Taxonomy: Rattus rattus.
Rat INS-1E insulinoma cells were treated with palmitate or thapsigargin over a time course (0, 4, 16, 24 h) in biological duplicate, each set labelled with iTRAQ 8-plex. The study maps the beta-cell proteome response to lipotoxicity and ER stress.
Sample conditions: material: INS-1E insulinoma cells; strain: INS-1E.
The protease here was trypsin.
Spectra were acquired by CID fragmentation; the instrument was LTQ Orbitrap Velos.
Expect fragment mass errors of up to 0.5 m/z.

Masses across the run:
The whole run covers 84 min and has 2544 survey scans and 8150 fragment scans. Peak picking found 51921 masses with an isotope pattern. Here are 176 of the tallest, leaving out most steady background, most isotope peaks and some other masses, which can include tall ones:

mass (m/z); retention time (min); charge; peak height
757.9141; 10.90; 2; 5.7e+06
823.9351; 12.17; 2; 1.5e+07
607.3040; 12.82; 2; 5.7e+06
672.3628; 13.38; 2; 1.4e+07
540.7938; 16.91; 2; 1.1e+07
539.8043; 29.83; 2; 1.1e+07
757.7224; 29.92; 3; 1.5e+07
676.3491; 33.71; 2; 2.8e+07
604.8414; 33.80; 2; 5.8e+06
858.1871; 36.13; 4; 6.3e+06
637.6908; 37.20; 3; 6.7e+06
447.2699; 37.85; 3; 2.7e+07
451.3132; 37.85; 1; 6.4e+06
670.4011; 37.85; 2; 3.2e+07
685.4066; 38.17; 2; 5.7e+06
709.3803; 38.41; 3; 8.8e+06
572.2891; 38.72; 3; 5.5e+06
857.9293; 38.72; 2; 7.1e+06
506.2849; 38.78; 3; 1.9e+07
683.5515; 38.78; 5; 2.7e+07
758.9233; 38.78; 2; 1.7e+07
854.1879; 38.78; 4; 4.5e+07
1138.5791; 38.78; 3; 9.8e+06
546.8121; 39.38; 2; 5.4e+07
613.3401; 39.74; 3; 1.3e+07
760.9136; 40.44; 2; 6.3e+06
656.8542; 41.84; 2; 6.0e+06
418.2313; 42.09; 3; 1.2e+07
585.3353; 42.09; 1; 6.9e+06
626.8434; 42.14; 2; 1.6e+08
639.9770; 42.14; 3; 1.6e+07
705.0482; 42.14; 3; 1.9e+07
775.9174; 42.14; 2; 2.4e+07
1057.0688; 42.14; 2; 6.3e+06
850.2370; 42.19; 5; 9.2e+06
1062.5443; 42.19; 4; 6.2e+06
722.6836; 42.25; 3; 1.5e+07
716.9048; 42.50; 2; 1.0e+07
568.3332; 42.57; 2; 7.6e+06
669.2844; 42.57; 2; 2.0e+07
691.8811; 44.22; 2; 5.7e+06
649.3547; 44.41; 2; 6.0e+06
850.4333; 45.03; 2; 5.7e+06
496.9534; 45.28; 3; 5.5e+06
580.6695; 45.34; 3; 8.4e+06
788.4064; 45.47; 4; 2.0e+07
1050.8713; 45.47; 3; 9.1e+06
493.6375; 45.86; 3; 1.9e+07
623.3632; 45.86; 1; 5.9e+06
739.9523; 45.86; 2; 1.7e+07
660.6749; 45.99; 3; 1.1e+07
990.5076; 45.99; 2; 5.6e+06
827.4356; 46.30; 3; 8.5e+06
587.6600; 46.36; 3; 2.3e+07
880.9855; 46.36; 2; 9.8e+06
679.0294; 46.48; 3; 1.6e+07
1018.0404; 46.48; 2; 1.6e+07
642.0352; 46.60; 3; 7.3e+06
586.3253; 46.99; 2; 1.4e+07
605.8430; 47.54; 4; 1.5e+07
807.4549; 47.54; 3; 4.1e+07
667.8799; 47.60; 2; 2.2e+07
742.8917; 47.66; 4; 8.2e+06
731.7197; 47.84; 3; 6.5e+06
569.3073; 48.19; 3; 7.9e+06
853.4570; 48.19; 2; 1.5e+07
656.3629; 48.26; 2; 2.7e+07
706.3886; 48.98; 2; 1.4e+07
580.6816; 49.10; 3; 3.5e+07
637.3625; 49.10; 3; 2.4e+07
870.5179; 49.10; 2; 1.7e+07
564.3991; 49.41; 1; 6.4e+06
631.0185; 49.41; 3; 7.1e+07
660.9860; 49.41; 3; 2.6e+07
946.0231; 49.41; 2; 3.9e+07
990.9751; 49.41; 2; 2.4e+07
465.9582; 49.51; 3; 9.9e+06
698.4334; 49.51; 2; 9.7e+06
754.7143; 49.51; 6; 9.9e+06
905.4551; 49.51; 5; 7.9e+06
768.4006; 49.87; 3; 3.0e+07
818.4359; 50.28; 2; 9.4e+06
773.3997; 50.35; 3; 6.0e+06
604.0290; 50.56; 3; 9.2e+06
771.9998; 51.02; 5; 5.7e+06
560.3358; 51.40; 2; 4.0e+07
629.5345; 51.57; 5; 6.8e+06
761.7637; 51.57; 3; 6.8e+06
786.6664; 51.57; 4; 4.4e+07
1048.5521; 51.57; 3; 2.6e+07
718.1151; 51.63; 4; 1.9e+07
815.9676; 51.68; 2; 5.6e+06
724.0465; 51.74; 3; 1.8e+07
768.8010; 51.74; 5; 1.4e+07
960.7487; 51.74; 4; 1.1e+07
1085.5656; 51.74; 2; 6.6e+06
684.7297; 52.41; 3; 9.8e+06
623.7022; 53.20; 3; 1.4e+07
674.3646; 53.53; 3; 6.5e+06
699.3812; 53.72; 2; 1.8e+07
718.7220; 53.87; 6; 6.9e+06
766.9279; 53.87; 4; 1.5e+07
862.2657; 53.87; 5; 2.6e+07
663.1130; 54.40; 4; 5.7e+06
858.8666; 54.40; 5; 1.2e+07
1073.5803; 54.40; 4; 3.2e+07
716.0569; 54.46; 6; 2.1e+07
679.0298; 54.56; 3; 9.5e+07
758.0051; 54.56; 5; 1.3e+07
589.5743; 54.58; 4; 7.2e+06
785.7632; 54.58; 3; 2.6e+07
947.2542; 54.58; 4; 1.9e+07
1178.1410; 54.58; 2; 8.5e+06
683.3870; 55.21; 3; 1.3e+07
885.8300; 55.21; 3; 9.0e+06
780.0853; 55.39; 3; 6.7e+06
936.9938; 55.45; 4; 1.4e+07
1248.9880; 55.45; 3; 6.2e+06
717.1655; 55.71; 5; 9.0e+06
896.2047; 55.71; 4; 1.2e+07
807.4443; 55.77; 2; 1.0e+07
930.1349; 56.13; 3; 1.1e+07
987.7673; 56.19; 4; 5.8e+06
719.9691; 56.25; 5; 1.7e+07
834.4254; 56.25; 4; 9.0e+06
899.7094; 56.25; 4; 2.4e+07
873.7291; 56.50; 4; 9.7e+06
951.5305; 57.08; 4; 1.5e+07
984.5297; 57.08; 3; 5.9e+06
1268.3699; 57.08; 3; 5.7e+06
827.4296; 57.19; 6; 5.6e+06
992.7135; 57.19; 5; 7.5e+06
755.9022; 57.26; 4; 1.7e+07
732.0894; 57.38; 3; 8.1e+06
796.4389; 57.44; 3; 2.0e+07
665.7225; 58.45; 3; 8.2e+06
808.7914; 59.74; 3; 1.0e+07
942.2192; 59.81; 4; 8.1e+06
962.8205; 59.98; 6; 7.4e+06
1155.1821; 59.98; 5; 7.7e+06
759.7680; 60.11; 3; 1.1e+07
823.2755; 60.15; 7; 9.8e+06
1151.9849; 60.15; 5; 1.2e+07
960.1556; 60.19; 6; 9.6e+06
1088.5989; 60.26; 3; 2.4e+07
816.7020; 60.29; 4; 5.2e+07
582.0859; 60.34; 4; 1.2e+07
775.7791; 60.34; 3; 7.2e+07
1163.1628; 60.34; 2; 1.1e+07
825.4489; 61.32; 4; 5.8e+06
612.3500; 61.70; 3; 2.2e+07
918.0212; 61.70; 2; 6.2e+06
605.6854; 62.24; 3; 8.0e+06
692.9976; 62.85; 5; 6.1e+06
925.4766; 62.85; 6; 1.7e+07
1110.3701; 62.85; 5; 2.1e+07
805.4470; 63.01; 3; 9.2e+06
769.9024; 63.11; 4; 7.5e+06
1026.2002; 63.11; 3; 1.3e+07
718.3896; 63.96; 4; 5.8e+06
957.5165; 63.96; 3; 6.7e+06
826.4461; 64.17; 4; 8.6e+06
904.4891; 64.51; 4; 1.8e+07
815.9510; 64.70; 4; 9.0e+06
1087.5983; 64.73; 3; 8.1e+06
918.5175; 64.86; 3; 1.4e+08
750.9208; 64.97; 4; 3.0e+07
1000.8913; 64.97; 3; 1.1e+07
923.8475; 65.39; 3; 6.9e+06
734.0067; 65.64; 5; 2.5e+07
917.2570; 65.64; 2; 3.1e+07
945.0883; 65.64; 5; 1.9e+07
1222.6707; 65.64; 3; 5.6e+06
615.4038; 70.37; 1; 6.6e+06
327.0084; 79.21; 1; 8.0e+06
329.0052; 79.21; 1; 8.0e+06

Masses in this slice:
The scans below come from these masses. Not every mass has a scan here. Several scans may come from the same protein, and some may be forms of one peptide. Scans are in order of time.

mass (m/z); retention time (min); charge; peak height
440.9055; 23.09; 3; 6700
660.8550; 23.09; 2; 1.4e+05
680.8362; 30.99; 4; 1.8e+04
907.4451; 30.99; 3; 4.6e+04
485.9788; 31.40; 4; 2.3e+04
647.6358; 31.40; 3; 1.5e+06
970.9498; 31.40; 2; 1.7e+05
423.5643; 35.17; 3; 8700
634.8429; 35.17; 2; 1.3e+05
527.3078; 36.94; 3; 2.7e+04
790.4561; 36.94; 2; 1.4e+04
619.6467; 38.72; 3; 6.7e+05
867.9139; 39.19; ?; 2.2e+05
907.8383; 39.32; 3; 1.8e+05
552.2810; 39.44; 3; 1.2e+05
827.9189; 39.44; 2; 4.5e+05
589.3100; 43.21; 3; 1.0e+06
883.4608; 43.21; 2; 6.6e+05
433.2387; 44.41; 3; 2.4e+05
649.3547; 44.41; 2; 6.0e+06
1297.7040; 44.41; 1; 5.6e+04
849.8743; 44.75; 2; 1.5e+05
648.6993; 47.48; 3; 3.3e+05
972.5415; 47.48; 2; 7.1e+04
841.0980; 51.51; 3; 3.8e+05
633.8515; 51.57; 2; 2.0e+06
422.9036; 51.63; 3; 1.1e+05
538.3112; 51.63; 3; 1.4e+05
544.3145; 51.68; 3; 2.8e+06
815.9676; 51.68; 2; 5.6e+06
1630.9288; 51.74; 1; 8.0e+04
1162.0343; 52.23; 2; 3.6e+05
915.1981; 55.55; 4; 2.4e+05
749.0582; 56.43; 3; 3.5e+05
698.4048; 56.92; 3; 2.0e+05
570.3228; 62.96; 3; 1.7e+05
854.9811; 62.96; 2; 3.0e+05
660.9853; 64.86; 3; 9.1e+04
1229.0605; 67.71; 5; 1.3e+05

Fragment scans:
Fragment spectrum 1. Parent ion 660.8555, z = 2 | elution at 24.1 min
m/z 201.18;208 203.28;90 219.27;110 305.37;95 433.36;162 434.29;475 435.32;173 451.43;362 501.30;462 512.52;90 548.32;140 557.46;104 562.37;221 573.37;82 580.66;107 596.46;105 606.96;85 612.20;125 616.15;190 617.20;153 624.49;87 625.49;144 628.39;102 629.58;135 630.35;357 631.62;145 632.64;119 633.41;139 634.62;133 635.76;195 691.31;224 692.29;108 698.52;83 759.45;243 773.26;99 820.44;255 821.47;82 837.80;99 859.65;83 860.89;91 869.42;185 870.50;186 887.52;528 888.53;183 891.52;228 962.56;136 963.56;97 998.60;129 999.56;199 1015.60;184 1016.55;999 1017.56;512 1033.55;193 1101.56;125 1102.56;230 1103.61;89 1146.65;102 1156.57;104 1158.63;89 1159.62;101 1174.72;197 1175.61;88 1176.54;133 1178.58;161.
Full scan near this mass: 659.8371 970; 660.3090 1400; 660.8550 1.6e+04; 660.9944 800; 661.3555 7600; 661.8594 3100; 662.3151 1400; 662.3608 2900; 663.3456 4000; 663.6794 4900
Assignments: 501.30: y5; 630.35: y6; 759.45: y7; 887.52: y8; 434.29: b1; 562.37: b2; 691.31: b3; 820.44: b4; 891.52: b5; 962.56: b6; 1033.55: b7; 1146.65: b8; 870.50: y8-NH3; 1015.60: b7-H2O; 1016.55: b7-NH3; 435.32: b1 iso1; 692.29: b3 iso1; 821.47: b4 iso1; 888.53: y8 iso1; 963.56: b6 iso1; 1017.56: b7-NH3 iso1
Leading candidate: (+304.21)-EQEEAAALR
Posterior probability: 0.99
From: Exocyst complex component 8 (Exoc8, O54924, Rattus norvegicus)

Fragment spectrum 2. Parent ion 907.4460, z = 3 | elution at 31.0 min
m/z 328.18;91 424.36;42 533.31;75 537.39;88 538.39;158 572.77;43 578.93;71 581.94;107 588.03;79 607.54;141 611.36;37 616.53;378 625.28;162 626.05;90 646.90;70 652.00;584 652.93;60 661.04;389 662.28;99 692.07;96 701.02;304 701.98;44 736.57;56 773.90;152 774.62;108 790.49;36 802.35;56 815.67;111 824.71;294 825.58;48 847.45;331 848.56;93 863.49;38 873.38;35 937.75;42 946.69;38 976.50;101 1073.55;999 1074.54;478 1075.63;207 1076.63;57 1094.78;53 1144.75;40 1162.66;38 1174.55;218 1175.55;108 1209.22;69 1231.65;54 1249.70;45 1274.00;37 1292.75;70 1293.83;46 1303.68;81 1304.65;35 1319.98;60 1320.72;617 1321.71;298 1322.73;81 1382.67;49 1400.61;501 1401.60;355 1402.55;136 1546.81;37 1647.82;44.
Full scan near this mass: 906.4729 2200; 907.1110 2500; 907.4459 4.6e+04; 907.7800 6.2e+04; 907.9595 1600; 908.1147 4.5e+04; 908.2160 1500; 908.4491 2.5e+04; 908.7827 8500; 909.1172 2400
Assignments: 533.31: y5; 662.28: y6; 790.49: y7; 847.45: y8; 976.50: y9; 1073.55: y10; 537.39: y10^2; 1174.55: y11; 588.03: y11^2; 1400.61: y13; 701.02: y13^2; 736.57: y14^2; 946.69: b6; 538.39: b7^2; 1162.66: b8; 581.94: b8^2; 1249.70: b9; 625.28: b9^2; 1320.72: b10; 661.04: b10^2; 1546.81: b12; 773.90: b12^2; 1647.82: b13; 824.71: b13^2; 1094.78: b18^2; 1209.22: b21^2; 578.93: y11-H2O^2; 1382.67: y13-H2O; 692.07: y13-H2O^2; 1231.65: b9-H2O; 815.67: b13-H2O^2; 1292.75: a10; 652.00: y12^2 or b10-H2O^2; 1303.68: y12 or b10-NH3; 848.56: y8 iso1; 1074.54: y10 iso1; 1175.55: y11 iso1; 1321.71: b10 iso1; 1401.60: y13 iso1
Leading candidate: (+304.21)-LRSGEVESSAPETPEGQETGAER
Posterior probability: 0.99
From: Probable RNA polymerase II nuclear localization protein SLC7A6OS (Slc7a6os, A6IYW4, Rattus norvegicus)

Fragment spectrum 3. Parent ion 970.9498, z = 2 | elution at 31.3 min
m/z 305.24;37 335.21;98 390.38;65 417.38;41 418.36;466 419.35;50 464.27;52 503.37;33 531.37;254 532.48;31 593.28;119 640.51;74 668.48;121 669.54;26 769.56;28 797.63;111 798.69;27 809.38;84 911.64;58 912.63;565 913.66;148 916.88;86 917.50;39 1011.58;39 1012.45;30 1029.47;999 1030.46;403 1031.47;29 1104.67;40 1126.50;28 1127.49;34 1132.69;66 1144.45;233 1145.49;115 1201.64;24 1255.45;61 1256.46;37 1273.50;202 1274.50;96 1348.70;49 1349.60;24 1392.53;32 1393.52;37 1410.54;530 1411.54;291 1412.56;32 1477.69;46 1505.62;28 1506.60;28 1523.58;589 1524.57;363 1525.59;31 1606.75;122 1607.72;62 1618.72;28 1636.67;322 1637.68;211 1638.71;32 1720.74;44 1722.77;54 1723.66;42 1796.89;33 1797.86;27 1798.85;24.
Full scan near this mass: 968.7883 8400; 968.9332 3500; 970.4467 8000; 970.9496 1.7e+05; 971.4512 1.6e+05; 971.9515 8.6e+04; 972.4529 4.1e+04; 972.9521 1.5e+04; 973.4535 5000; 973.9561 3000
Assignments: 335.21: y2; 464.27: y3; 593.28: y4; 809.38: y6; 1029.47: y8; 1144.45: y9; 1273.50: y10; 1410.54: y11; 1523.58: y12; 418.36: b1; 531.37: b2; 668.48: b3; 797.63: b4; 912.63: b5; 1132.69: b7; 1348.70: b9; 1477.69: b10; 1606.75: b11; 1126.50: y9-H2O; 1127.49: y9-NH3; 1255.45: y10-H2O; 1392.53: y11-H2O; 1393.52: y11-NH3; 1505.62: y12-H2O; 1201.64: b8-H2O; 390.38: a1; 503.37: a2; 640.51: a3; 769.56: a4; 1104.67: a7; 419.35: b1 iso1; 532.48: b2 iso1; 669.54: b3 iso1; 798.69: b4 iso1; 913.66: b5 iso1; 1030.46: y8 iso1; 1145.49: y9 iso1; 1274.50: y10 iso1; 1349.60: b9 iso1; 1411.54: y11 iso1; 1524.57: y12 iso1; 1607.72: b11 iso1
Leading candidate: (+304.21)-IIHEDGYSEEEC(+57.02)R
Posterior probability: 0.99
From: Guanine nucleotide-binding protein G(i) subunit alpha-2 (Gnai2, P04897, Rattus norvegicus)

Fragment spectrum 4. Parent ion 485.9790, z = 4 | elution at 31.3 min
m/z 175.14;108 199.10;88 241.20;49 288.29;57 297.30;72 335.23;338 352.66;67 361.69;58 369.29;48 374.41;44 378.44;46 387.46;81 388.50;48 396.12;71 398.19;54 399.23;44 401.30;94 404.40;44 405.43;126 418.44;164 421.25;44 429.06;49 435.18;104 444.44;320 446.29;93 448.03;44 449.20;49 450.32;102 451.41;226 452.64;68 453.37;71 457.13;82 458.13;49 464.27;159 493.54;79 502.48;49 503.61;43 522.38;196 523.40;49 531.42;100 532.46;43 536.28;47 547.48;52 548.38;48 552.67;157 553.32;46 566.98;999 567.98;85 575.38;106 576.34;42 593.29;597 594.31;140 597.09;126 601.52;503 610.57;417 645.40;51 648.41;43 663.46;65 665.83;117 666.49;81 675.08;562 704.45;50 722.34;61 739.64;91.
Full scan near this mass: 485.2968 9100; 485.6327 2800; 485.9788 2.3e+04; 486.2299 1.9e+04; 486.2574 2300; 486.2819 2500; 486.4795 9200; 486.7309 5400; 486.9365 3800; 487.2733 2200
The same neutral mass as scan 3, in a different charge state and at about the same time. Recurring here: that scan's b1, b2, y2, y3 and y4.
Assignments: 175.14: y1; 335.23: y2; 464.27: y3; 593.29: y4; 722.34: y5; 405.43: y6^2; 418.44: b1; 531.42: b2; 566.98: b7^2; 610.57: b8^2; 675.08: b9^2; 739.64: b10^2; 446.29: y3-H2O; 575.38: y4-H2O; 601.52: b8-H2O^2; 532.46: b2 iso1; 594.31: y4 iso1
Leading candidate: (+304.21)-IIHEDGYSEEEC(+57.02)R
Posterior probability: 0.99
From: Guanine nucleotide-binding protein G(i) subunit alpha-2 (Gnai2, P04897, Rattus norvegicus)

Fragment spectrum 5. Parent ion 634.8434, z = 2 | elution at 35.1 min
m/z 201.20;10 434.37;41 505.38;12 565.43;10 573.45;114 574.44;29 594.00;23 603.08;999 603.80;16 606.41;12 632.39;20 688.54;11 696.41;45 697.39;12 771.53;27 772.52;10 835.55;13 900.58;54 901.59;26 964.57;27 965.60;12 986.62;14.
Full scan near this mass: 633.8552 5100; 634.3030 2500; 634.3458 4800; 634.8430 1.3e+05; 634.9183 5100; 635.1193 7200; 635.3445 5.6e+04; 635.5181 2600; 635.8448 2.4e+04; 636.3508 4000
Assignments: 573.45: y5; 434.37: b1; 696.41: b3; 574.44: y5 iso1; 697.39: b3 iso1
Leading candidate: (+304.21)-EM(+15.99)DLSVVR
Posterior probability: 0.90
From: Nuclear factor NF-kappa-B p105 subunit (Nfkb1, Q63369, Rattus norvegicus)

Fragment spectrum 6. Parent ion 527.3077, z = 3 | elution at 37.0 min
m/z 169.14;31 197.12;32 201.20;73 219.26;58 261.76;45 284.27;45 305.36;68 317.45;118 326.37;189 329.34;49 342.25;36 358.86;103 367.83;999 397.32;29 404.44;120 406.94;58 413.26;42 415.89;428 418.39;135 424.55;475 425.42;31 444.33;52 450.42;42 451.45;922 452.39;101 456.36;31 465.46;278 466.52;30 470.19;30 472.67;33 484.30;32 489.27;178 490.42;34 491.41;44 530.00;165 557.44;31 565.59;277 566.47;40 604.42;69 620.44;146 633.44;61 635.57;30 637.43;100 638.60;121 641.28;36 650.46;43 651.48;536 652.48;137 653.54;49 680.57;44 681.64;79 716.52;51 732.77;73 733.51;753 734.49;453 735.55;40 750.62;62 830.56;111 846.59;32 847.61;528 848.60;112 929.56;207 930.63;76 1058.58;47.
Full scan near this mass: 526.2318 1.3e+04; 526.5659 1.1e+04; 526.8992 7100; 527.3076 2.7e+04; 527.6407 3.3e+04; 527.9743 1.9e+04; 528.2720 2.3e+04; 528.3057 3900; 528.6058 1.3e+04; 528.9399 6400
Assignments: 451.45: y1; 261.76: y2^2; 651.48: y3; 326.37: y3^2; 750.62: y4; 847.61: y5; 424.55: y5^2; 418.39: b1; 604.42: b3; 733.51: b4; 830.56: b5; 415.89: b5^2; 929.56: b6; 465.46: b6^2; 1058.58: b7; 530.00: b7^2; 565.59: b8^2; 633.44: y3-H2O; 456.36: b6-H2O^2; 489.27: b2 or y6^2; 452.39: y1 iso1; 652.48: y3 iso1; 734.49: b4 iso1; 848.60: y5 iso1; 930.63: b6 iso1
Leading candidate: (+304.21)-LADEPVEAK(+304.21)
Posterior probability: 0.99
From: Ribonuclease H2 subunit B (Rnaseh2b, Q5XI96, Rattus norvegicus)

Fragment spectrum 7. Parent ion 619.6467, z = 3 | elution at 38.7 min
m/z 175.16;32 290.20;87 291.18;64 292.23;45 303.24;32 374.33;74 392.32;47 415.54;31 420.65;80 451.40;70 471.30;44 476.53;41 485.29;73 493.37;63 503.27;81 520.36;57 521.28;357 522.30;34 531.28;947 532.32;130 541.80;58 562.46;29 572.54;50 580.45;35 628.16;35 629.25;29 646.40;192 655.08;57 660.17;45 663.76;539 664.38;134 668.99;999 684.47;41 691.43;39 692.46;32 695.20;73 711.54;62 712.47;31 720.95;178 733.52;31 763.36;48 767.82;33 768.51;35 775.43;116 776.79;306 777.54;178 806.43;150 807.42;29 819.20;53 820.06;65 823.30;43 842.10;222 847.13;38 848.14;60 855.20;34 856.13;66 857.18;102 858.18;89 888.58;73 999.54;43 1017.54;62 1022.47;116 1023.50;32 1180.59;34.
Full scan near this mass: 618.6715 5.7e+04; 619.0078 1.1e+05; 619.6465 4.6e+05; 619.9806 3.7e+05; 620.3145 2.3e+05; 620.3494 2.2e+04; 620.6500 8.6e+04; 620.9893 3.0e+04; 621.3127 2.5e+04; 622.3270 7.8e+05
Assignments: 175.16: y1; 531.28: y5; 646.40: y6; 775.43: y7; 888.58: y8; 1017.54: y9; 668.99: y11^2; 733.52: y12^2; 392.32: b1; 521.28: b2; 684.47: b3; 663.76: b8^2; 720.95: b10^2; 777.54: b11^2; 842.10: b12^2; 503.27: b2-H2O; 493.37: a2; 522.30: b2 iso1; 532.32: y5 iso1
Leading candidate: (+304.21)-SEYRELEDGGLER
Posterior probability: 0.99
From: Epoxide hydrolase 1 (Ephx1, P07687, Rattus norvegicus)

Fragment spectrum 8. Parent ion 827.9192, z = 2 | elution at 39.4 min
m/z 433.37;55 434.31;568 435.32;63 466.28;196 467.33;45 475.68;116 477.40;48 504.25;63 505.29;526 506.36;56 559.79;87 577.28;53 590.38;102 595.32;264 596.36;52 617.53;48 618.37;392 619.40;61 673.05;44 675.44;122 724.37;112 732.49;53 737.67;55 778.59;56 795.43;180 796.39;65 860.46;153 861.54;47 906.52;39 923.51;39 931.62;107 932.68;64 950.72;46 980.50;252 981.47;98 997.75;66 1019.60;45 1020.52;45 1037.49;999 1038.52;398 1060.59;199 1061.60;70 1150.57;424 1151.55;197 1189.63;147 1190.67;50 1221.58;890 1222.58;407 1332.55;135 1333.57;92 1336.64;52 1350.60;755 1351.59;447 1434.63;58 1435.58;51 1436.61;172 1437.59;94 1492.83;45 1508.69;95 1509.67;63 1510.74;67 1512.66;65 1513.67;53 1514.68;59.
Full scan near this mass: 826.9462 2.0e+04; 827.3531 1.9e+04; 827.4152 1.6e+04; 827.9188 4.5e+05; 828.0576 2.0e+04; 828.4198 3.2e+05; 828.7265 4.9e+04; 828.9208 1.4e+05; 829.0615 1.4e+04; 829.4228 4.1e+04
Assignments: 466.28: y4; 595.32: y5; 724.37: y6; 795.43: y7; 923.51: y8; 980.50: y9; 1037.49: y10; 1150.57: y11; 1221.58: y12; 434.31: b1; 505.29: b2; 618.37: b3; 675.44: b4; 732.49: b5; 860.46: b6; 931.62: b7; 1060.59: b8; 1189.63: b9; 1336.64: b10; 577.28: y5-H2O; 906.52: y8-NH3; 1019.60: y10-H2O; 1020.52: y10-NH3; 477.40: a2; 590.38: a3; 435.32: b1 iso1; 467.33: y4 iso1; 506.36: b2 iso1; 596.36: y5 iso1; 619.40: b3 iso1; 796.39: y7 iso1; 861.54: b6 iso1; 932.68: b7 iso1; 981.47: y9 iso1; 1038.52: y10 iso1; 1061.60: b8 iso1; 1151.55: y11 iso1; 1190.67: b9 iso1; 1222.58: y12 iso1
Leading candidate: (+304.21)-EALGGQAEEFSGR
Posterior probability: 0.99
From: Cytochrome P450 (Cyp2s1, D4A820, Rattus norvegicus)

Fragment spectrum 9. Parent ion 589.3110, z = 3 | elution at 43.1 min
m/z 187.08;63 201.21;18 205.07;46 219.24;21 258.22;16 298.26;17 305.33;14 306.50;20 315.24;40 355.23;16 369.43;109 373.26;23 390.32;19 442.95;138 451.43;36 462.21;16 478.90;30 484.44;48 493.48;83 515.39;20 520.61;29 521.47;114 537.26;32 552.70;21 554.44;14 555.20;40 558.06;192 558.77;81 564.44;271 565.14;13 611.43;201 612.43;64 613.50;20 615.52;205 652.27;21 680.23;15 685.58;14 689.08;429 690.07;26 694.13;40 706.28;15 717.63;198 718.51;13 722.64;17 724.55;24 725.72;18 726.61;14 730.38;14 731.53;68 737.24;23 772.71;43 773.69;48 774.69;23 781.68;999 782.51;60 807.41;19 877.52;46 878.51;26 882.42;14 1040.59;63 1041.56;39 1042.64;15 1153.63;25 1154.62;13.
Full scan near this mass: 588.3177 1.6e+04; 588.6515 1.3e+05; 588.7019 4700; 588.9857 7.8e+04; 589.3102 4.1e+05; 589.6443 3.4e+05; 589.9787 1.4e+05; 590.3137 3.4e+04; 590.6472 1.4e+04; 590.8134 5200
Assignments: 205.07: y2; 537.26: y5; 652.27: y6; 369.43: b1^2; 442.95: b2^2; 493.48: b3^2; 558.06: b4^2; 615.52: b5^2; 689.08: b6^2; 717.63: b7^2; 781.68: b8^2; 187.08: y2-H2O; 315.24: y3-H2O
Leading candidate: (+304.21)-K(+304.21)FTEDFGQEG
Posterior probability: 0.99
From: Vacuolar protein sorting 4 homolog B (Vps4b, A0ABK0L781, Rattus norvegicus)

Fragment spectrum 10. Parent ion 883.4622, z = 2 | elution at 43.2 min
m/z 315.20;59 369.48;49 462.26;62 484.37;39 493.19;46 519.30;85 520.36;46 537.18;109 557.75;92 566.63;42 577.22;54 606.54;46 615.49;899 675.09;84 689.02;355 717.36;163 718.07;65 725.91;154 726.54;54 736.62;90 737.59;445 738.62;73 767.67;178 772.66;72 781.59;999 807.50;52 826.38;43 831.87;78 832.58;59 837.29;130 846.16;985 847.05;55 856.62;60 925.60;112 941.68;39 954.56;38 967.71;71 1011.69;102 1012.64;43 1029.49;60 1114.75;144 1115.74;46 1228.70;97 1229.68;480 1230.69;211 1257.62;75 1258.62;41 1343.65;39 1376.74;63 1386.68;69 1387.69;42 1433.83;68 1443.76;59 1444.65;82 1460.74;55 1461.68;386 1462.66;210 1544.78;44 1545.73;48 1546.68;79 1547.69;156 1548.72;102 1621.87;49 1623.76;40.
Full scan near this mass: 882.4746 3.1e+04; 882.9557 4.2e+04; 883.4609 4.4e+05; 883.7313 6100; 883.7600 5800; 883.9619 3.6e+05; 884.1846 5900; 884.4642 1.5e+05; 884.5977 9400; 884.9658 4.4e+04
The same neutral mass as scan 9, at another charge and at about the same time. Recurring here: that scan's b5^2, b6^2, b7^2 and y5.
Assignments: 537.18: y5; 1029.49: y9; 737.59: b1; 1114.75: b4; 1229.68: b5; 615.49: b5^2; 1376.74: b6; 689.02: b6^2; 1433.83: b7; 717.36: b7^2; 846.16: b9^2; 315.20: y3-H2O; 519.30: y5-H2O; 967.71: b3-H2O; 1544.78: b8-NH3; 856.62: a2; 781.59: y7 or b8^2; 738.62: b1 iso1; 1115.74: b4 iso1; 1230.69: b5 iso1; 1545.73: b8-NH3 iso1
Leading candidate: (+304.21)-K(+304.21)FTEDFGQEG
Posterior probability: 0.99
From: Vacuolar protein sorting 4 homolog B (Vps4b, A0ABK0L781, Rattus norvegicus)

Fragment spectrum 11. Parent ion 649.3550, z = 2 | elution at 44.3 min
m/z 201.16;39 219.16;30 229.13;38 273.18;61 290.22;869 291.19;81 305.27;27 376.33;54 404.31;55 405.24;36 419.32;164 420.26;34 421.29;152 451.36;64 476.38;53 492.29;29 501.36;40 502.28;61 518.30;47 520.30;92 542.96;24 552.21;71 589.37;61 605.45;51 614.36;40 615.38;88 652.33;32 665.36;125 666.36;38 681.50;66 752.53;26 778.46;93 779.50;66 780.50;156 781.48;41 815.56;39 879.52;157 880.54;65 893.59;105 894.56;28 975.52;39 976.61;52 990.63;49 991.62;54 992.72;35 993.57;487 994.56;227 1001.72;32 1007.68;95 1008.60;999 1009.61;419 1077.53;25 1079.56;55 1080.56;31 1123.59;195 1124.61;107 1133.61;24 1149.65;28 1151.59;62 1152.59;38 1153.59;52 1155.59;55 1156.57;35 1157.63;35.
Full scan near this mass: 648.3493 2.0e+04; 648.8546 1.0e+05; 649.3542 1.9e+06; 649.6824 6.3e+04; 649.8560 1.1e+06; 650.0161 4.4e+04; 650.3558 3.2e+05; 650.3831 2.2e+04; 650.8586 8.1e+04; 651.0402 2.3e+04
Assignments: 290.22: y2; 405.24: y3; 518.30: y4; 665.36: y5; 778.46: y6; 879.52: y7; 419.32: b1; 520.30: b2; 780.50: b4; 893.59: b5; 1008.60: b6; 1123.59: b7; 273.18: y2-NH3; 501.36: y4-NH3; 502.28: b2-H2O; 615.38: b3-H2O; 990.63: b6-H2O; 991.62: b6-NH3; 492.29: a2; 605.45: a3; 752.53: a4; 420.26: b1 iso1; 666.36: y5 iso1; 781.48: b4 iso1; 880.54: y7 iso1; 894.56: b5 iso1; 992.72: b6-NH3 iso1; 1009.61: b6 iso1; 1124.61: b7 iso1
Leading candidate: (+304.21)-NTLFLDDR
Posterior probability: 0.99
From: Acid ceramidase (Asah1, Q6P7S1, Rattus norvegicus)

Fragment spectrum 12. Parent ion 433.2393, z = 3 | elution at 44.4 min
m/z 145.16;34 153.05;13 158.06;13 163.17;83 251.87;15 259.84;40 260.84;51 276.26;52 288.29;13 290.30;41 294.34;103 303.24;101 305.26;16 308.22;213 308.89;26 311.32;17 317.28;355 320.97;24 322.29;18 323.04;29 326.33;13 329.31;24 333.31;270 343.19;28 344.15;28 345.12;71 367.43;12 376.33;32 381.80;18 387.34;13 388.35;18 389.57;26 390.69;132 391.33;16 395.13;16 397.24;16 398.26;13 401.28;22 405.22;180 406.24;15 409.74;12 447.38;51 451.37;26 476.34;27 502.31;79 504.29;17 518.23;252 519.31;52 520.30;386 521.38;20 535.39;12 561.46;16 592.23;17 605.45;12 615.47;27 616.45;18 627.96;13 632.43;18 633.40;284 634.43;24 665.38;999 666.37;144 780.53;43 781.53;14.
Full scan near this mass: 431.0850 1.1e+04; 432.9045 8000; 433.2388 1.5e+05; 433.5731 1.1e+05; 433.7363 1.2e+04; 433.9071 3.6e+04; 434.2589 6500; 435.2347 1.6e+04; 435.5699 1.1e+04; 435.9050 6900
The same neutral mass as scan 11, at another charge and at about the same time. Recurring here: that scan's b2, b4, y2, y3, y4 and y5.
Assignments: 290.30: y2; 405.22: y3; 518.23: y4; 259.84: y4^2; 665.38: y5; 333.31: y5^2; 520.30: b2; 633.40: b3; 317.28: b3^2; 780.53: b4; 390.69: b4^2; 447.38: b5^2; 502.31: b2-H2O; 615.47: b3-H2O; 406.24: y3 iso1; 519.31: y4 iso1; 521.38: b2 iso1; 634.43: b3 iso1; 666.37: y5 iso1; 781.53: b4 iso1
Leading candidate: (+304.21)-NTLFLDDR
Posterior probability: 0.99
From: Acid ceramidase (Asah1, Q6P7S1, Rattus norvegicus)

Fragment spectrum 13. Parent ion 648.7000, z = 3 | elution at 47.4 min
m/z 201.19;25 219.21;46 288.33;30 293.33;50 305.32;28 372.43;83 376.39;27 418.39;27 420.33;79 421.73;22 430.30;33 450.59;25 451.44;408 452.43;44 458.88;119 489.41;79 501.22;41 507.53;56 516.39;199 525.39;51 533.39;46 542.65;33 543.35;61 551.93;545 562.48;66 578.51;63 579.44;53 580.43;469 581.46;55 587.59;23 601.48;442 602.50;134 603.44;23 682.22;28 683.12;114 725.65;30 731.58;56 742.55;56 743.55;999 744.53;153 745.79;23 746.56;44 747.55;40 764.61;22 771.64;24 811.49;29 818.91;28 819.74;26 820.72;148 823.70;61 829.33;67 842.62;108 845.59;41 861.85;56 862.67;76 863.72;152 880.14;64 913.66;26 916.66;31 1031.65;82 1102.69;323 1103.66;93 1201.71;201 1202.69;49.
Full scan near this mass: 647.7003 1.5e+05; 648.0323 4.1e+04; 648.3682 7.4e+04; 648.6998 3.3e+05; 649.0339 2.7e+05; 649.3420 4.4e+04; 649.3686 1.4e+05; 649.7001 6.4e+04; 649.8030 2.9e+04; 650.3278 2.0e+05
Assignments: 451.44: y1; 580.43: y2; 743.55: y3; 372.43: y3^2; 842.62: y4; 913.66: y5; 376.39: b1; 489.41: b2; 731.58: b4; 845.59: b5; 916.66: b6; 458.88: b6^2; 1031.65: b7; 516.39: b7^2; 1102.69: b8; 551.93: b8^2; 1201.71: b9; 601.48: b9^2; 683.12: b10^2; 562.48: y2-H2O; 452.43: y1 iso1; 581.46: y2 iso1; 744.53: y3 iso1; 1103.66: b8 iso1; 1202.69: b9 iso1
Leading candidate: (+304.21)-ALIENADAVYEK(+304.21)
Posterior probability: 0.99
From: Phosphoinositide phospholipase C (Plcl2, F1M324, Rattus norvegicus)

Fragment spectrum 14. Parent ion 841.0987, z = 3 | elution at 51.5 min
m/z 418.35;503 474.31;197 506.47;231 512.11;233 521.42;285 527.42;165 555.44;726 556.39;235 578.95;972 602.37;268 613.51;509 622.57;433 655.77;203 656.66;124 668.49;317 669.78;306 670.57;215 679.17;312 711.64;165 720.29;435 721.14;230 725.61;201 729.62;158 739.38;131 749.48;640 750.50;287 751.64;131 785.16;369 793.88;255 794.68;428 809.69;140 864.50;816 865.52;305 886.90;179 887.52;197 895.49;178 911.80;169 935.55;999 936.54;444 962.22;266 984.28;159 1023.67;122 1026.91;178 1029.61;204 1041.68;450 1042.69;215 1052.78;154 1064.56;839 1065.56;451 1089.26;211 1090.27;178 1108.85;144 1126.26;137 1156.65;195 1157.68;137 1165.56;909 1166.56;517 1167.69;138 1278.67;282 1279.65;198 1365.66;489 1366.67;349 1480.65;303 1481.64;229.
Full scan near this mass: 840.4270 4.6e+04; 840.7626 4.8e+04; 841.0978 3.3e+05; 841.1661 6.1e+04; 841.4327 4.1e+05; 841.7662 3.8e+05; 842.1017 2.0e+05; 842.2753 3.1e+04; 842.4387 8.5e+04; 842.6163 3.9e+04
Assignments: 474.31: y4; 602.37: y5; 749.48: y6; 864.50: y7; 935.55: y8; 1064.56: y9; 1165.56: y10; 1278.67: y11; 1365.66: y12; 1480.65: y13; 984.28: y18^2; 1052.78: y19^2; 418.35: b1; 555.44: b2; 668.49: b3; 725.61: b4; 1041.68: b7; 521.42: b7^2; 1156.65: b8; 578.95: b8^2; 622.57: b9^2; 679.17: b10^2; 729.62: b11^2; 793.88: b12^2; 886.90: b14^2; 1089.26: b17^2; 1023.67: b7-H2O; 785.16: b12-H2O^2; 527.42: a2; 556.39: b2 iso1; 750.50: y6 iso1; 865.52: y7 iso1; 936.54: y8 iso1; 1042.69: b7 iso1; 1065.56: y9 iso1; 1157.68: b8 iso1; 1166.56: y10 iso1; 1279.65: y11 iso1; 1366.67: y12 iso1; 1481.64: y13 iso1
Leading candidate: (+304.21)-LHLGSTQN(+0.98)SLTEADFQELGR
Posterior probability: 0.98
From: Vacuolar protein sorting 4 homolog B (Vps4b, A0ABK0L781, Rattus norvegicus)

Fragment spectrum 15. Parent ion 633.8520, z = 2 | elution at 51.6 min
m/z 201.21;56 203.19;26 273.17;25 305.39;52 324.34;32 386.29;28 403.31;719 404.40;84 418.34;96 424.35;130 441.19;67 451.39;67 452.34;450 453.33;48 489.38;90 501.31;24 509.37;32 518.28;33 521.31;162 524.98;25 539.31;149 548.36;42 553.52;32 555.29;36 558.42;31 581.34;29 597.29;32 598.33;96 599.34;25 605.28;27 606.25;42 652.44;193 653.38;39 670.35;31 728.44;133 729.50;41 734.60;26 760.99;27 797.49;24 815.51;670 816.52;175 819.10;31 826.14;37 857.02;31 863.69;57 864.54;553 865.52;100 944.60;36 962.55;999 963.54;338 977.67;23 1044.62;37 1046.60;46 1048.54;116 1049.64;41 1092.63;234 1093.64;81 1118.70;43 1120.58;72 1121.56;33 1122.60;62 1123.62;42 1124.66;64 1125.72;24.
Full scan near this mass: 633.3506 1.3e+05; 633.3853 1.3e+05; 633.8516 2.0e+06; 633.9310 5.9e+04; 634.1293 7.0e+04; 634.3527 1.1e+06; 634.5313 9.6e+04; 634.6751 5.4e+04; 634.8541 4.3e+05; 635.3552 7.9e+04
Assignments: 403.31: y3; 518.28: y4; 728.44: y6; 815.51: y7; 452.34: b1; 539.31: b2; 652.44: b3; 864.54: b5; 977.67: b6; 1092.63: b7; 273.17: y2-NH3; 386.29: y3-NH3; 501.31: y4-NH3; 597.29: y5-H2O; 598.33: y5-NH3; 797.49: y7-H2O; 521.31: b2-H2O; 424.35: a1; 404.40: y3 iso1; 453.33: b1 iso1; 599.34: y5-NH3 iso1; 653.38: b3 iso1; 729.50: y6 iso1; 816.52: y7 iso1; 865.52: b5 iso1; 1093.64: b7 iso1
Leading candidate: (+304.21)-FSIPDLDR
Posterior probability: 0.99
From: Protein DPCD (Dpcd, Q6AYM4, Rattus norvegicus)

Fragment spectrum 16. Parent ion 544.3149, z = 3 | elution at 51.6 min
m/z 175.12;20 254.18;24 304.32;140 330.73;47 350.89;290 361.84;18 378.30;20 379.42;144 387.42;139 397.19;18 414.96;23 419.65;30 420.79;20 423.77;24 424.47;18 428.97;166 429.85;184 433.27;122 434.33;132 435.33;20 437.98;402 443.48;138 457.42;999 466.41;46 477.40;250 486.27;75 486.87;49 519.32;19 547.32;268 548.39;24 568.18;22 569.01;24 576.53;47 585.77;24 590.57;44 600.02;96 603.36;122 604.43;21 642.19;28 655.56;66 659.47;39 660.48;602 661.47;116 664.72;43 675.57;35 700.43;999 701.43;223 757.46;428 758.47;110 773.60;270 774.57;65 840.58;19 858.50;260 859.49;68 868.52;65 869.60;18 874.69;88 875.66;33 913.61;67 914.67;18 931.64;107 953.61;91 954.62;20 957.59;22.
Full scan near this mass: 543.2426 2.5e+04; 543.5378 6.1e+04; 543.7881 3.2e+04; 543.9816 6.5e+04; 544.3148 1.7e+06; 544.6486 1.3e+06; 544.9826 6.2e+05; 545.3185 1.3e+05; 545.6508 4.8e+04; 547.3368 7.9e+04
Assignments: 304.32: y2; 433.27: y3; 603.36: y5; 700.43: y6; 350.89: y6^2; 757.46: y7; 379.42: y7^2; 858.50: y8; 429.85: y8^2; 486.27: y9^2; 434.33: b1; 547.32: b2; 660.48: b3; 773.60: b4; 387.42: b4^2; 874.69: b5; 437.98: b5^2; 931.64: b6; 466.41: b6^2; 953.61: y9-H2O; 477.40: y9-H2O^2; 913.61: b6-H2O; 457.42: b6-H2O^2; 655.56: b10-H2O^2; 435.33: b1 iso1; 548.39: b2 iso1; 604.43: y5 iso1; 661.47: b3 iso1; 701.43: y6 iso1; 758.47: y7 iso1; 774.57: b4 iso1; 859.49: y8 iso1; 875.66: b5 iso1; 914.67: b6-H2O iso1; 954.62: y9-H2O iso1
Leading candidate: (+304.21)-ELLLTGPGLEER
Posterior probability: 0.99
From: Leucine rich repeat containing 47 (Lrrc47, F1LT49, Rattus norvegicus)

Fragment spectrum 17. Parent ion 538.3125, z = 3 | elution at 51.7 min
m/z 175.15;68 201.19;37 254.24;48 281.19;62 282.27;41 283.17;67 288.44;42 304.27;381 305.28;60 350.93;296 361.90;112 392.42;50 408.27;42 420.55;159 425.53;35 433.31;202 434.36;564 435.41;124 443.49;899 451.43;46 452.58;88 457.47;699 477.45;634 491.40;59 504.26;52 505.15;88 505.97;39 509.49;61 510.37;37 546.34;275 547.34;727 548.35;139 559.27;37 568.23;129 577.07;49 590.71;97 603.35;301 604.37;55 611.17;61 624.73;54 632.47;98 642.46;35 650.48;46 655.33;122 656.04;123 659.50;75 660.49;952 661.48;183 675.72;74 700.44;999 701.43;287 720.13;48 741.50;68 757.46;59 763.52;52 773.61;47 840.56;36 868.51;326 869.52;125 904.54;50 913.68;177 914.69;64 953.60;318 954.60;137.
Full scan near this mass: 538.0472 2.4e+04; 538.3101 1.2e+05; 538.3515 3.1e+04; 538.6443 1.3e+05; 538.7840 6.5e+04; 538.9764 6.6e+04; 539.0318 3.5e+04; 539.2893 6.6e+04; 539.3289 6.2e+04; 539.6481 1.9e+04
Compared with scan 16, this peptide measures about 18.01 Da lighter. Shared peaks include that scan's b3, b4, y2, y3, y5, y6, y6^2 and y7. Shifted by that mass, divided by the ion's charge: scan 16's b6 to 913.68, b6^2 to 457.47, y8 to 840.56, y9^2 to 477.45.
Assignments: 175.15: y1; 304.27: y2; 433.31: y3; 546.34: y4; 603.35: y5; 700.44: y6; 350.93: y6^2; 757.46: y7; 840.56: y8; 953.60: y9; 477.45: y9^2; 590.71: y11^2; 434.36: b1; 547.34: b2; 660.49: b3; 773.61: b4; 913.68: b6; 457.47: b6^2; 655.33: b10^2; 720.13: b11^2; 642.46: b3-H2O; 632.47: a3; 435.41: b1 iso1; 548.35: b2 iso1; 604.37: y5 iso1; 661.48: b3 iso1; 701.43: y6 iso1; 914.69: b6 iso1; 954.60: y9 iso1
Leading candidate: (+304.21)-ELLLT(-18.01)GPGLEER
Posterior probability: 0.90
From: Leucine rich repeat containing 47 (Lrrc47, F1LT49, Rattus norvegicus)

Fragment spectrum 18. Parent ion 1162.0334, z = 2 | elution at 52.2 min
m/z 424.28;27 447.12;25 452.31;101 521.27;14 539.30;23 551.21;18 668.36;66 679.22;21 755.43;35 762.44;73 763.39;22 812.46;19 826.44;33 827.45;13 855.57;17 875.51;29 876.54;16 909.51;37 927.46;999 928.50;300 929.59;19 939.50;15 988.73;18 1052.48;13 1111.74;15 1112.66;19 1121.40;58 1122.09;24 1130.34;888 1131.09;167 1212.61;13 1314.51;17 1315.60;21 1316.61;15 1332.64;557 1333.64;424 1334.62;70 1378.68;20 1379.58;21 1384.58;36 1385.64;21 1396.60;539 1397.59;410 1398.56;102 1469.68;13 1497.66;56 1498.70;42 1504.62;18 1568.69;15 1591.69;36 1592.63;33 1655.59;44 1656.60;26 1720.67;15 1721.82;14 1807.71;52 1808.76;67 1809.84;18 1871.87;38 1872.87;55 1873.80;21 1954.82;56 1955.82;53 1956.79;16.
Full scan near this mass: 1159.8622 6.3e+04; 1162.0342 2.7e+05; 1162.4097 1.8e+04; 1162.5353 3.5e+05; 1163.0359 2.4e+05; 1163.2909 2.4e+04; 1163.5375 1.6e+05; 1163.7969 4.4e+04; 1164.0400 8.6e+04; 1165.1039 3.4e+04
Assignments: 551.21: y4; 679.22: y5; 826.44: y6; 939.50: y7; 1396.60: y11; 1655.59: y14; 1871.87: y16; 452.31: b1; 539.30: b2; 668.36: b3; 755.43: b4; 927.46: b6; 1384.58: b10; 1497.66: b11; 447.12: y3-NH3; 1378.68: y11-H2O; 1379.58: y11-NH3; 521.27: b2-H2O; 909.51: b6-H2O; 424.28: a1; 827.45: y6 iso1; 928.50: b6 iso1; 1385.64: b10 iso1; 1397.59: y11 iso1; 1498.70: b11 iso1; 1656.60: y14 iso1
Leading candidate: (+304.21)-FSESGDPSC(+57.02)LIM(+15.99)QSW(+31.99)AR
Posterior probability: 0.85
Other contenders: none of these 0.15
From: Spliceosome associated factor 3, U4/U6 recycling protein (Sart3, D3ZAS8, Rattus norvegicus)

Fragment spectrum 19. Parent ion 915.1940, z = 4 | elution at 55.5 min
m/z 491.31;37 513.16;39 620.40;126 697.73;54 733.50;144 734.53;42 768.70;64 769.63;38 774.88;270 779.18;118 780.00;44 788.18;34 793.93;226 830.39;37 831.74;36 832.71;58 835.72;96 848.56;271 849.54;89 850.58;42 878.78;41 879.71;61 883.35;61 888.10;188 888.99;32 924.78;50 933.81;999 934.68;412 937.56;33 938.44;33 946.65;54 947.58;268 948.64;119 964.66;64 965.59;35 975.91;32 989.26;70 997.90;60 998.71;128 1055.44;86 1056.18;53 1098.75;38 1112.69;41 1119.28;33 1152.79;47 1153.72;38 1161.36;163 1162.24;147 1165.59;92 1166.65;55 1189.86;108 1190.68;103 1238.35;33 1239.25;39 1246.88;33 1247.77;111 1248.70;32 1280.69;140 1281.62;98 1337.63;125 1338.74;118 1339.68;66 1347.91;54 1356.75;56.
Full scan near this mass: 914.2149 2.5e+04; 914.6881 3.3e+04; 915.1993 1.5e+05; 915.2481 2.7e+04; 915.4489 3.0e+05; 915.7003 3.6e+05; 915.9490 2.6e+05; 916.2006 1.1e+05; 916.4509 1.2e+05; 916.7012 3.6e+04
Assignments: 779.18: y13^2; 835.72: y14^2; 933.81: y16^2; 1055.44: y18^2; 1112.69: y19^2; 1161.36: y20^2; 1189.86: y21^2; 491.31: b2; 620.40: b3; 733.50: b4; 848.56: b5; 947.58: b6; 1165.59: b7; 1337.63: b9; 1280.69: b8 or b20^2; 734.53: b4 iso1; 849.54: b5 iso1; 948.64: b6 iso1; 1166.65: b7 iso1; 1338.74: b9 iso1
Leading candidate: (+304.21)-SVELDVW(+31.99)DGPDNEPVIYTGHTM(+15.99)TSQIVFR
Posterior probability: 0.75
Other contenders: (+304.21)-SVELDVW(+31.99)DGPDNEPVIYTGH(+15.99)TMTSQIVFR 0.15; none of these 0.10
Same sequence; the site is what is uncertain.
From: Phosphoinositide phospholipase C (Plcl2, F1M324, Rattus norvegicus)

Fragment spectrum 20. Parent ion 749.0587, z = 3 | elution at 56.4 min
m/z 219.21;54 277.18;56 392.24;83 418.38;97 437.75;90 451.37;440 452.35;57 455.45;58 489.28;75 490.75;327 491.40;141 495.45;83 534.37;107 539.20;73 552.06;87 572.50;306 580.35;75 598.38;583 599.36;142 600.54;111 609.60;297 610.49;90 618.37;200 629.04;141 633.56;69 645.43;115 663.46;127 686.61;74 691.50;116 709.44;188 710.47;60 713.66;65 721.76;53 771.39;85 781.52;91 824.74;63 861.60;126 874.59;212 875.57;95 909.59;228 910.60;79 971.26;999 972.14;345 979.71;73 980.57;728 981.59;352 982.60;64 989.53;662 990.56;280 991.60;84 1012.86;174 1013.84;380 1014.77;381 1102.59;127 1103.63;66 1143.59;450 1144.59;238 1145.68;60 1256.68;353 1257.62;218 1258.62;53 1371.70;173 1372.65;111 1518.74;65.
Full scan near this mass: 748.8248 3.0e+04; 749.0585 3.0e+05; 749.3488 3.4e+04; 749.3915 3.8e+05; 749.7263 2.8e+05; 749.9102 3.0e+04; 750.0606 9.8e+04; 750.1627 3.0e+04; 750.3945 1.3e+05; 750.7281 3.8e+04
Assignments: 451.37: y1; 598.38: y2; 874.59: y4; 437.75: y4^2; 989.53: y5; 495.45: y5^2; 1102.59: y6; 552.06: y6^2; 633.56: y7^2; 418.38: b1; 489.28: b2; 618.37: b3; 781.52: b4; 909.59: b5; 455.45: b5^2; 980.57: b6; 490.75: b6^2; 1143.59: b7; 572.50: b7^2; 1256.68: b8; 629.04: b8^2; 1371.70: b9; 686.61: b9^2; 1518.74: b10; 824.74: b11^2; 580.35: y2-H2O; 709.44: y3-H2O; 452.35: y1 iso1; 599.36: y2 iso1; 875.57: y4 iso1; 910.60: b5 iso1; 981.59: b6 iso1; 990.56: y5 iso1; 1103.63: y6 iso1; 1144.59: b7 iso1; 1257.62: b8 iso1; 1372.65: b9 iso1
Leading candidate: (+304.21)-LAEYQAYIDFEM(+15.99)K(+304.21)
Posterior probability: 0.99
From: Spliceosome associated factor 3, U4/U6 recycling protein (Sart3, D3ZAS8, Rattus norvegicus)

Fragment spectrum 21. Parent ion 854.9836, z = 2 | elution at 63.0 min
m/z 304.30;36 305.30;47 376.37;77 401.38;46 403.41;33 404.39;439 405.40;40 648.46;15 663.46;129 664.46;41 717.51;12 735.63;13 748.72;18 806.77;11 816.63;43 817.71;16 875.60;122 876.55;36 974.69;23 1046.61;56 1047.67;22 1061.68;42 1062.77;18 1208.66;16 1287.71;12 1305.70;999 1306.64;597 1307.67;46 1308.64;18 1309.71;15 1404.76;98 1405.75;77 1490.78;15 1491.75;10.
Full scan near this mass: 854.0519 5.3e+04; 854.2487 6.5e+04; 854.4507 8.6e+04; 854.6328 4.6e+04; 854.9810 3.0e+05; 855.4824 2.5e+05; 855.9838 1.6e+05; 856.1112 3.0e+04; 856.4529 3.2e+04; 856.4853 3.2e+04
Assignments: 401.38: y3; 663.46: y5; 875.60: y7; 974.69: y8; 1061.68: y9; 1305.70: y11; 404.39: b1; 648.46: b3; 1046.61: b7; 1287.71: y11-H2O; 717.51: b4-H2O; 816.63: b5-H2O; 1404.76: b10-NH3; 376.37: a1; 405.40: b1 iso1; 664.46: y5 iso1; 817.71: b5-H2O iso1; 876.55: y7 iso1; 1047.67: b7 iso1; 1062.77: y9 iso1; 1306.64: y11 iso1; 1405.75: b10-NH3 iso1
Leading candidate: (+304.21)-VPFSVPDFDILR
Posterior probability: 0.99
From: RNA helicase (Dhx58, D3ZD46, Rattus norvegicus)

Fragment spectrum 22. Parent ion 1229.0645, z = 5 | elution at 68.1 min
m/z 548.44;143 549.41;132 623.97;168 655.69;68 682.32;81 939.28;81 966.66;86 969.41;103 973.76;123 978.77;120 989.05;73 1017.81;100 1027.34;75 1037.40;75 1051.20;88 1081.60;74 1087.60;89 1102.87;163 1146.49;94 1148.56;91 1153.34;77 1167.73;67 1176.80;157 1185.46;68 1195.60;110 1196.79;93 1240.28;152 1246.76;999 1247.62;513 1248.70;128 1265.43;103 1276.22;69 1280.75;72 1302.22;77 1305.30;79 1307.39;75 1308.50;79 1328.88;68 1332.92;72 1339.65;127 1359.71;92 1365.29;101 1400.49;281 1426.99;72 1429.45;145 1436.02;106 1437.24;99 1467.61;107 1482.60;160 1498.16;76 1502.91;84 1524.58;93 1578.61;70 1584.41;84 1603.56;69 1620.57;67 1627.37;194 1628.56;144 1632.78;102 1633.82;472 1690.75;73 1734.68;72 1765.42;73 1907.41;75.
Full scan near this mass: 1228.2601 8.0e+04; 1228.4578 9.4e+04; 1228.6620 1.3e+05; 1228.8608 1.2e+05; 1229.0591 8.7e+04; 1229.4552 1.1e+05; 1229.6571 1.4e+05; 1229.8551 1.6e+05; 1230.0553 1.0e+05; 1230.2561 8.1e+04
Assignments: none
Leading candidate: none found

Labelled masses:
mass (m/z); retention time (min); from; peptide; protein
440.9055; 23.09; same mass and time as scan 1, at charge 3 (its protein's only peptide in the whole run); (+304.21)-EQEEAAALR; Exoc8 (rests on one peptide)
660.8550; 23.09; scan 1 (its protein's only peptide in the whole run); (+304.21)-EQEEAAALR; Exoc8 (rests on one peptide)
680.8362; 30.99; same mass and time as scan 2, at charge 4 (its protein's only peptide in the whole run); (+304.21)-LRSGEVESSAPETPEGQETGAER; Slc7a6os (rests on one peptide)
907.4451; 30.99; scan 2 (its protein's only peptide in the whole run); (+304.21)-LRSGEVESSAPETPEGQETGAER; Slc7a6os (rests on one peptide)
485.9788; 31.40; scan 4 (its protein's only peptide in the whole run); (+304.21)-IIHEDGYSEEEC(+57.02)R; Gnai2 (rests on one peptide)
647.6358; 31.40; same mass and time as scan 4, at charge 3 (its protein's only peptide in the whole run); (+304.21)-IIHEDGYSEEEC(+57.02)R; Gnai2 (rests on one peptide)
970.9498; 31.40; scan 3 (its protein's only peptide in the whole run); (+304.21)-IIHEDGYSEEEC(+57.02)R; Gnai2 (rests on one peptide)
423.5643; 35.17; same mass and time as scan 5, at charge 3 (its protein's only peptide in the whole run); (+304.21)-EM(+15.99)DLSVVR; Nfkb1 (rests on one peptide)
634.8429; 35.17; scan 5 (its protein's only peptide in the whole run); (+304.21)-EM(+15.99)DLSVVR; Nfkb1 (rests on one peptide)
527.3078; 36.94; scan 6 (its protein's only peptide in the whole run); (+304.21)-LADEPVEAK(+304.21); Rnaseh2b (rests on one peptide)
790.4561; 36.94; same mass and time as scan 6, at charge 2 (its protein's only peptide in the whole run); (+304.21)-LADEPVEAK(+304.21); Rnaseh2b (rests on one peptide)
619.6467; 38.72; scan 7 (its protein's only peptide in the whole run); (+304.21)-SEYRELEDGGLER; Ephx1 (rests on one peptide)
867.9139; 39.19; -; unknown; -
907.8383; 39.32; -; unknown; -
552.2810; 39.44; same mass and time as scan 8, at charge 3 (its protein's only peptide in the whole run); (+304.21)-EALGGQAEEFSGR; Cyp2s1 (rests on one peptide)
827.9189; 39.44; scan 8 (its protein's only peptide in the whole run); (+304.21)-EALGGQAEEFSGR; Cyp2s1 (rests on one peptide)
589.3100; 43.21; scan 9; (+304.21)-K(+304.21)FTEDFGQEG; Vps4b
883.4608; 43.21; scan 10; (+304.21)-K(+304.21)FTEDFGQEG; Vps4b
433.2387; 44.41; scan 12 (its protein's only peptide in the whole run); (+304.21)-NTLFLDDR; Asah1 (rests on one peptide)
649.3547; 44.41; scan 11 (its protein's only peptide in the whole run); (+304.21)-NTLFLDDR; Asah1 (rests on one peptide)
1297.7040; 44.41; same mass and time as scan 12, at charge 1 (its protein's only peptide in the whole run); (+304.21)-NTLFLDDR; Asah1 (rests on one peptide)
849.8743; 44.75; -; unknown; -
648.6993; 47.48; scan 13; (+304.21)-ALIENADAVYEK(+304.21); Plcl2
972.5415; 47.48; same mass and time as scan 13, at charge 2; (+304.21)-ALIENADAVYEK(+304.21); Plcl2
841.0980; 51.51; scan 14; (+304.21)-LHLGSTQN(+0.98)SLTEADFQELGR; Vps4b
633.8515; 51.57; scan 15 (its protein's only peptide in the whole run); (+304.21)-FSIPDLDR; Dpcd (rests on one peptide)
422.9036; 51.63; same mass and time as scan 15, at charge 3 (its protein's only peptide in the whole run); (+304.21)-FSIPDLDR; Dpcd (rests on one peptide)
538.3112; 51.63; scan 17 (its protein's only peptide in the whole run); (+304.21)-ELLLT(-18.01)GPGLEER; Lrrc47 (rests on one peptide)
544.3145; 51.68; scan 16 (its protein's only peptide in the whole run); (+304.21)-ELLLTGPGLEER; Lrrc47 (rests on one peptide)
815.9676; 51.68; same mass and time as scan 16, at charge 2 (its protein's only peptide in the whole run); (+304.21)-ELLLTGPGLEER; Lrrc47 (rests on one peptide)
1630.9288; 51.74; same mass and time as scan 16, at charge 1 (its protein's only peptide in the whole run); (+304.21)-ELLLTGPGLEER; Lrrc47 (rests on one peptide)
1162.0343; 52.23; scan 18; (+304.21)-FSESGDPSC(+57.02)LIM(+15.99)QSW(+31.99)AR; Sart3
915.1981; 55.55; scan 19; (+304.21)-SVELDVW(+31.99)DGPDNEPVIYTGHTM(+15.99)TSQIVFR (site uncertain); Plcl2
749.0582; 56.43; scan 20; (+304.21)-LAEYQAYIDFEM(+15.99)K(+304.21); Sart3
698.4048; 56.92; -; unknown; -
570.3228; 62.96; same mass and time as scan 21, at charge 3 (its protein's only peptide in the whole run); (+304.21)-VPFSVPDFDILR; Dhx58 (rests on one peptide)
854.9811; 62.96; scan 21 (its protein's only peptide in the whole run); (+304.21)-VPFSVPDFDILR; Dhx58 (rests on one peptide)
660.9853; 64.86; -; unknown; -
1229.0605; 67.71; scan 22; unknown; -

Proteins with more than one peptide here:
- Scans 9, 10 and 14: 2 peptides of Vacuolar protein sorting 4 homolog B (Vps4b, A0ABK0L781, Rattus norvegicus). These scans cover residues 329-348 and 452-461 of its 461 residues.
- Scans 13 and 19: 2 peptides of Phosphoinositide phospholipase C (Plcl2, F1M324, Rattus norvegicus). These scans cover residues 470-498 and 1014-1025 of its 1128 residues.
- Scans 18 and 20: 2 peptides of Spliceosome associated factor 3, U4/U6 recycling protein (Sart3, D3ZAS8, Rattus norvegicus). These scans cover residues 327-339 and 481-497 of its 978 residues.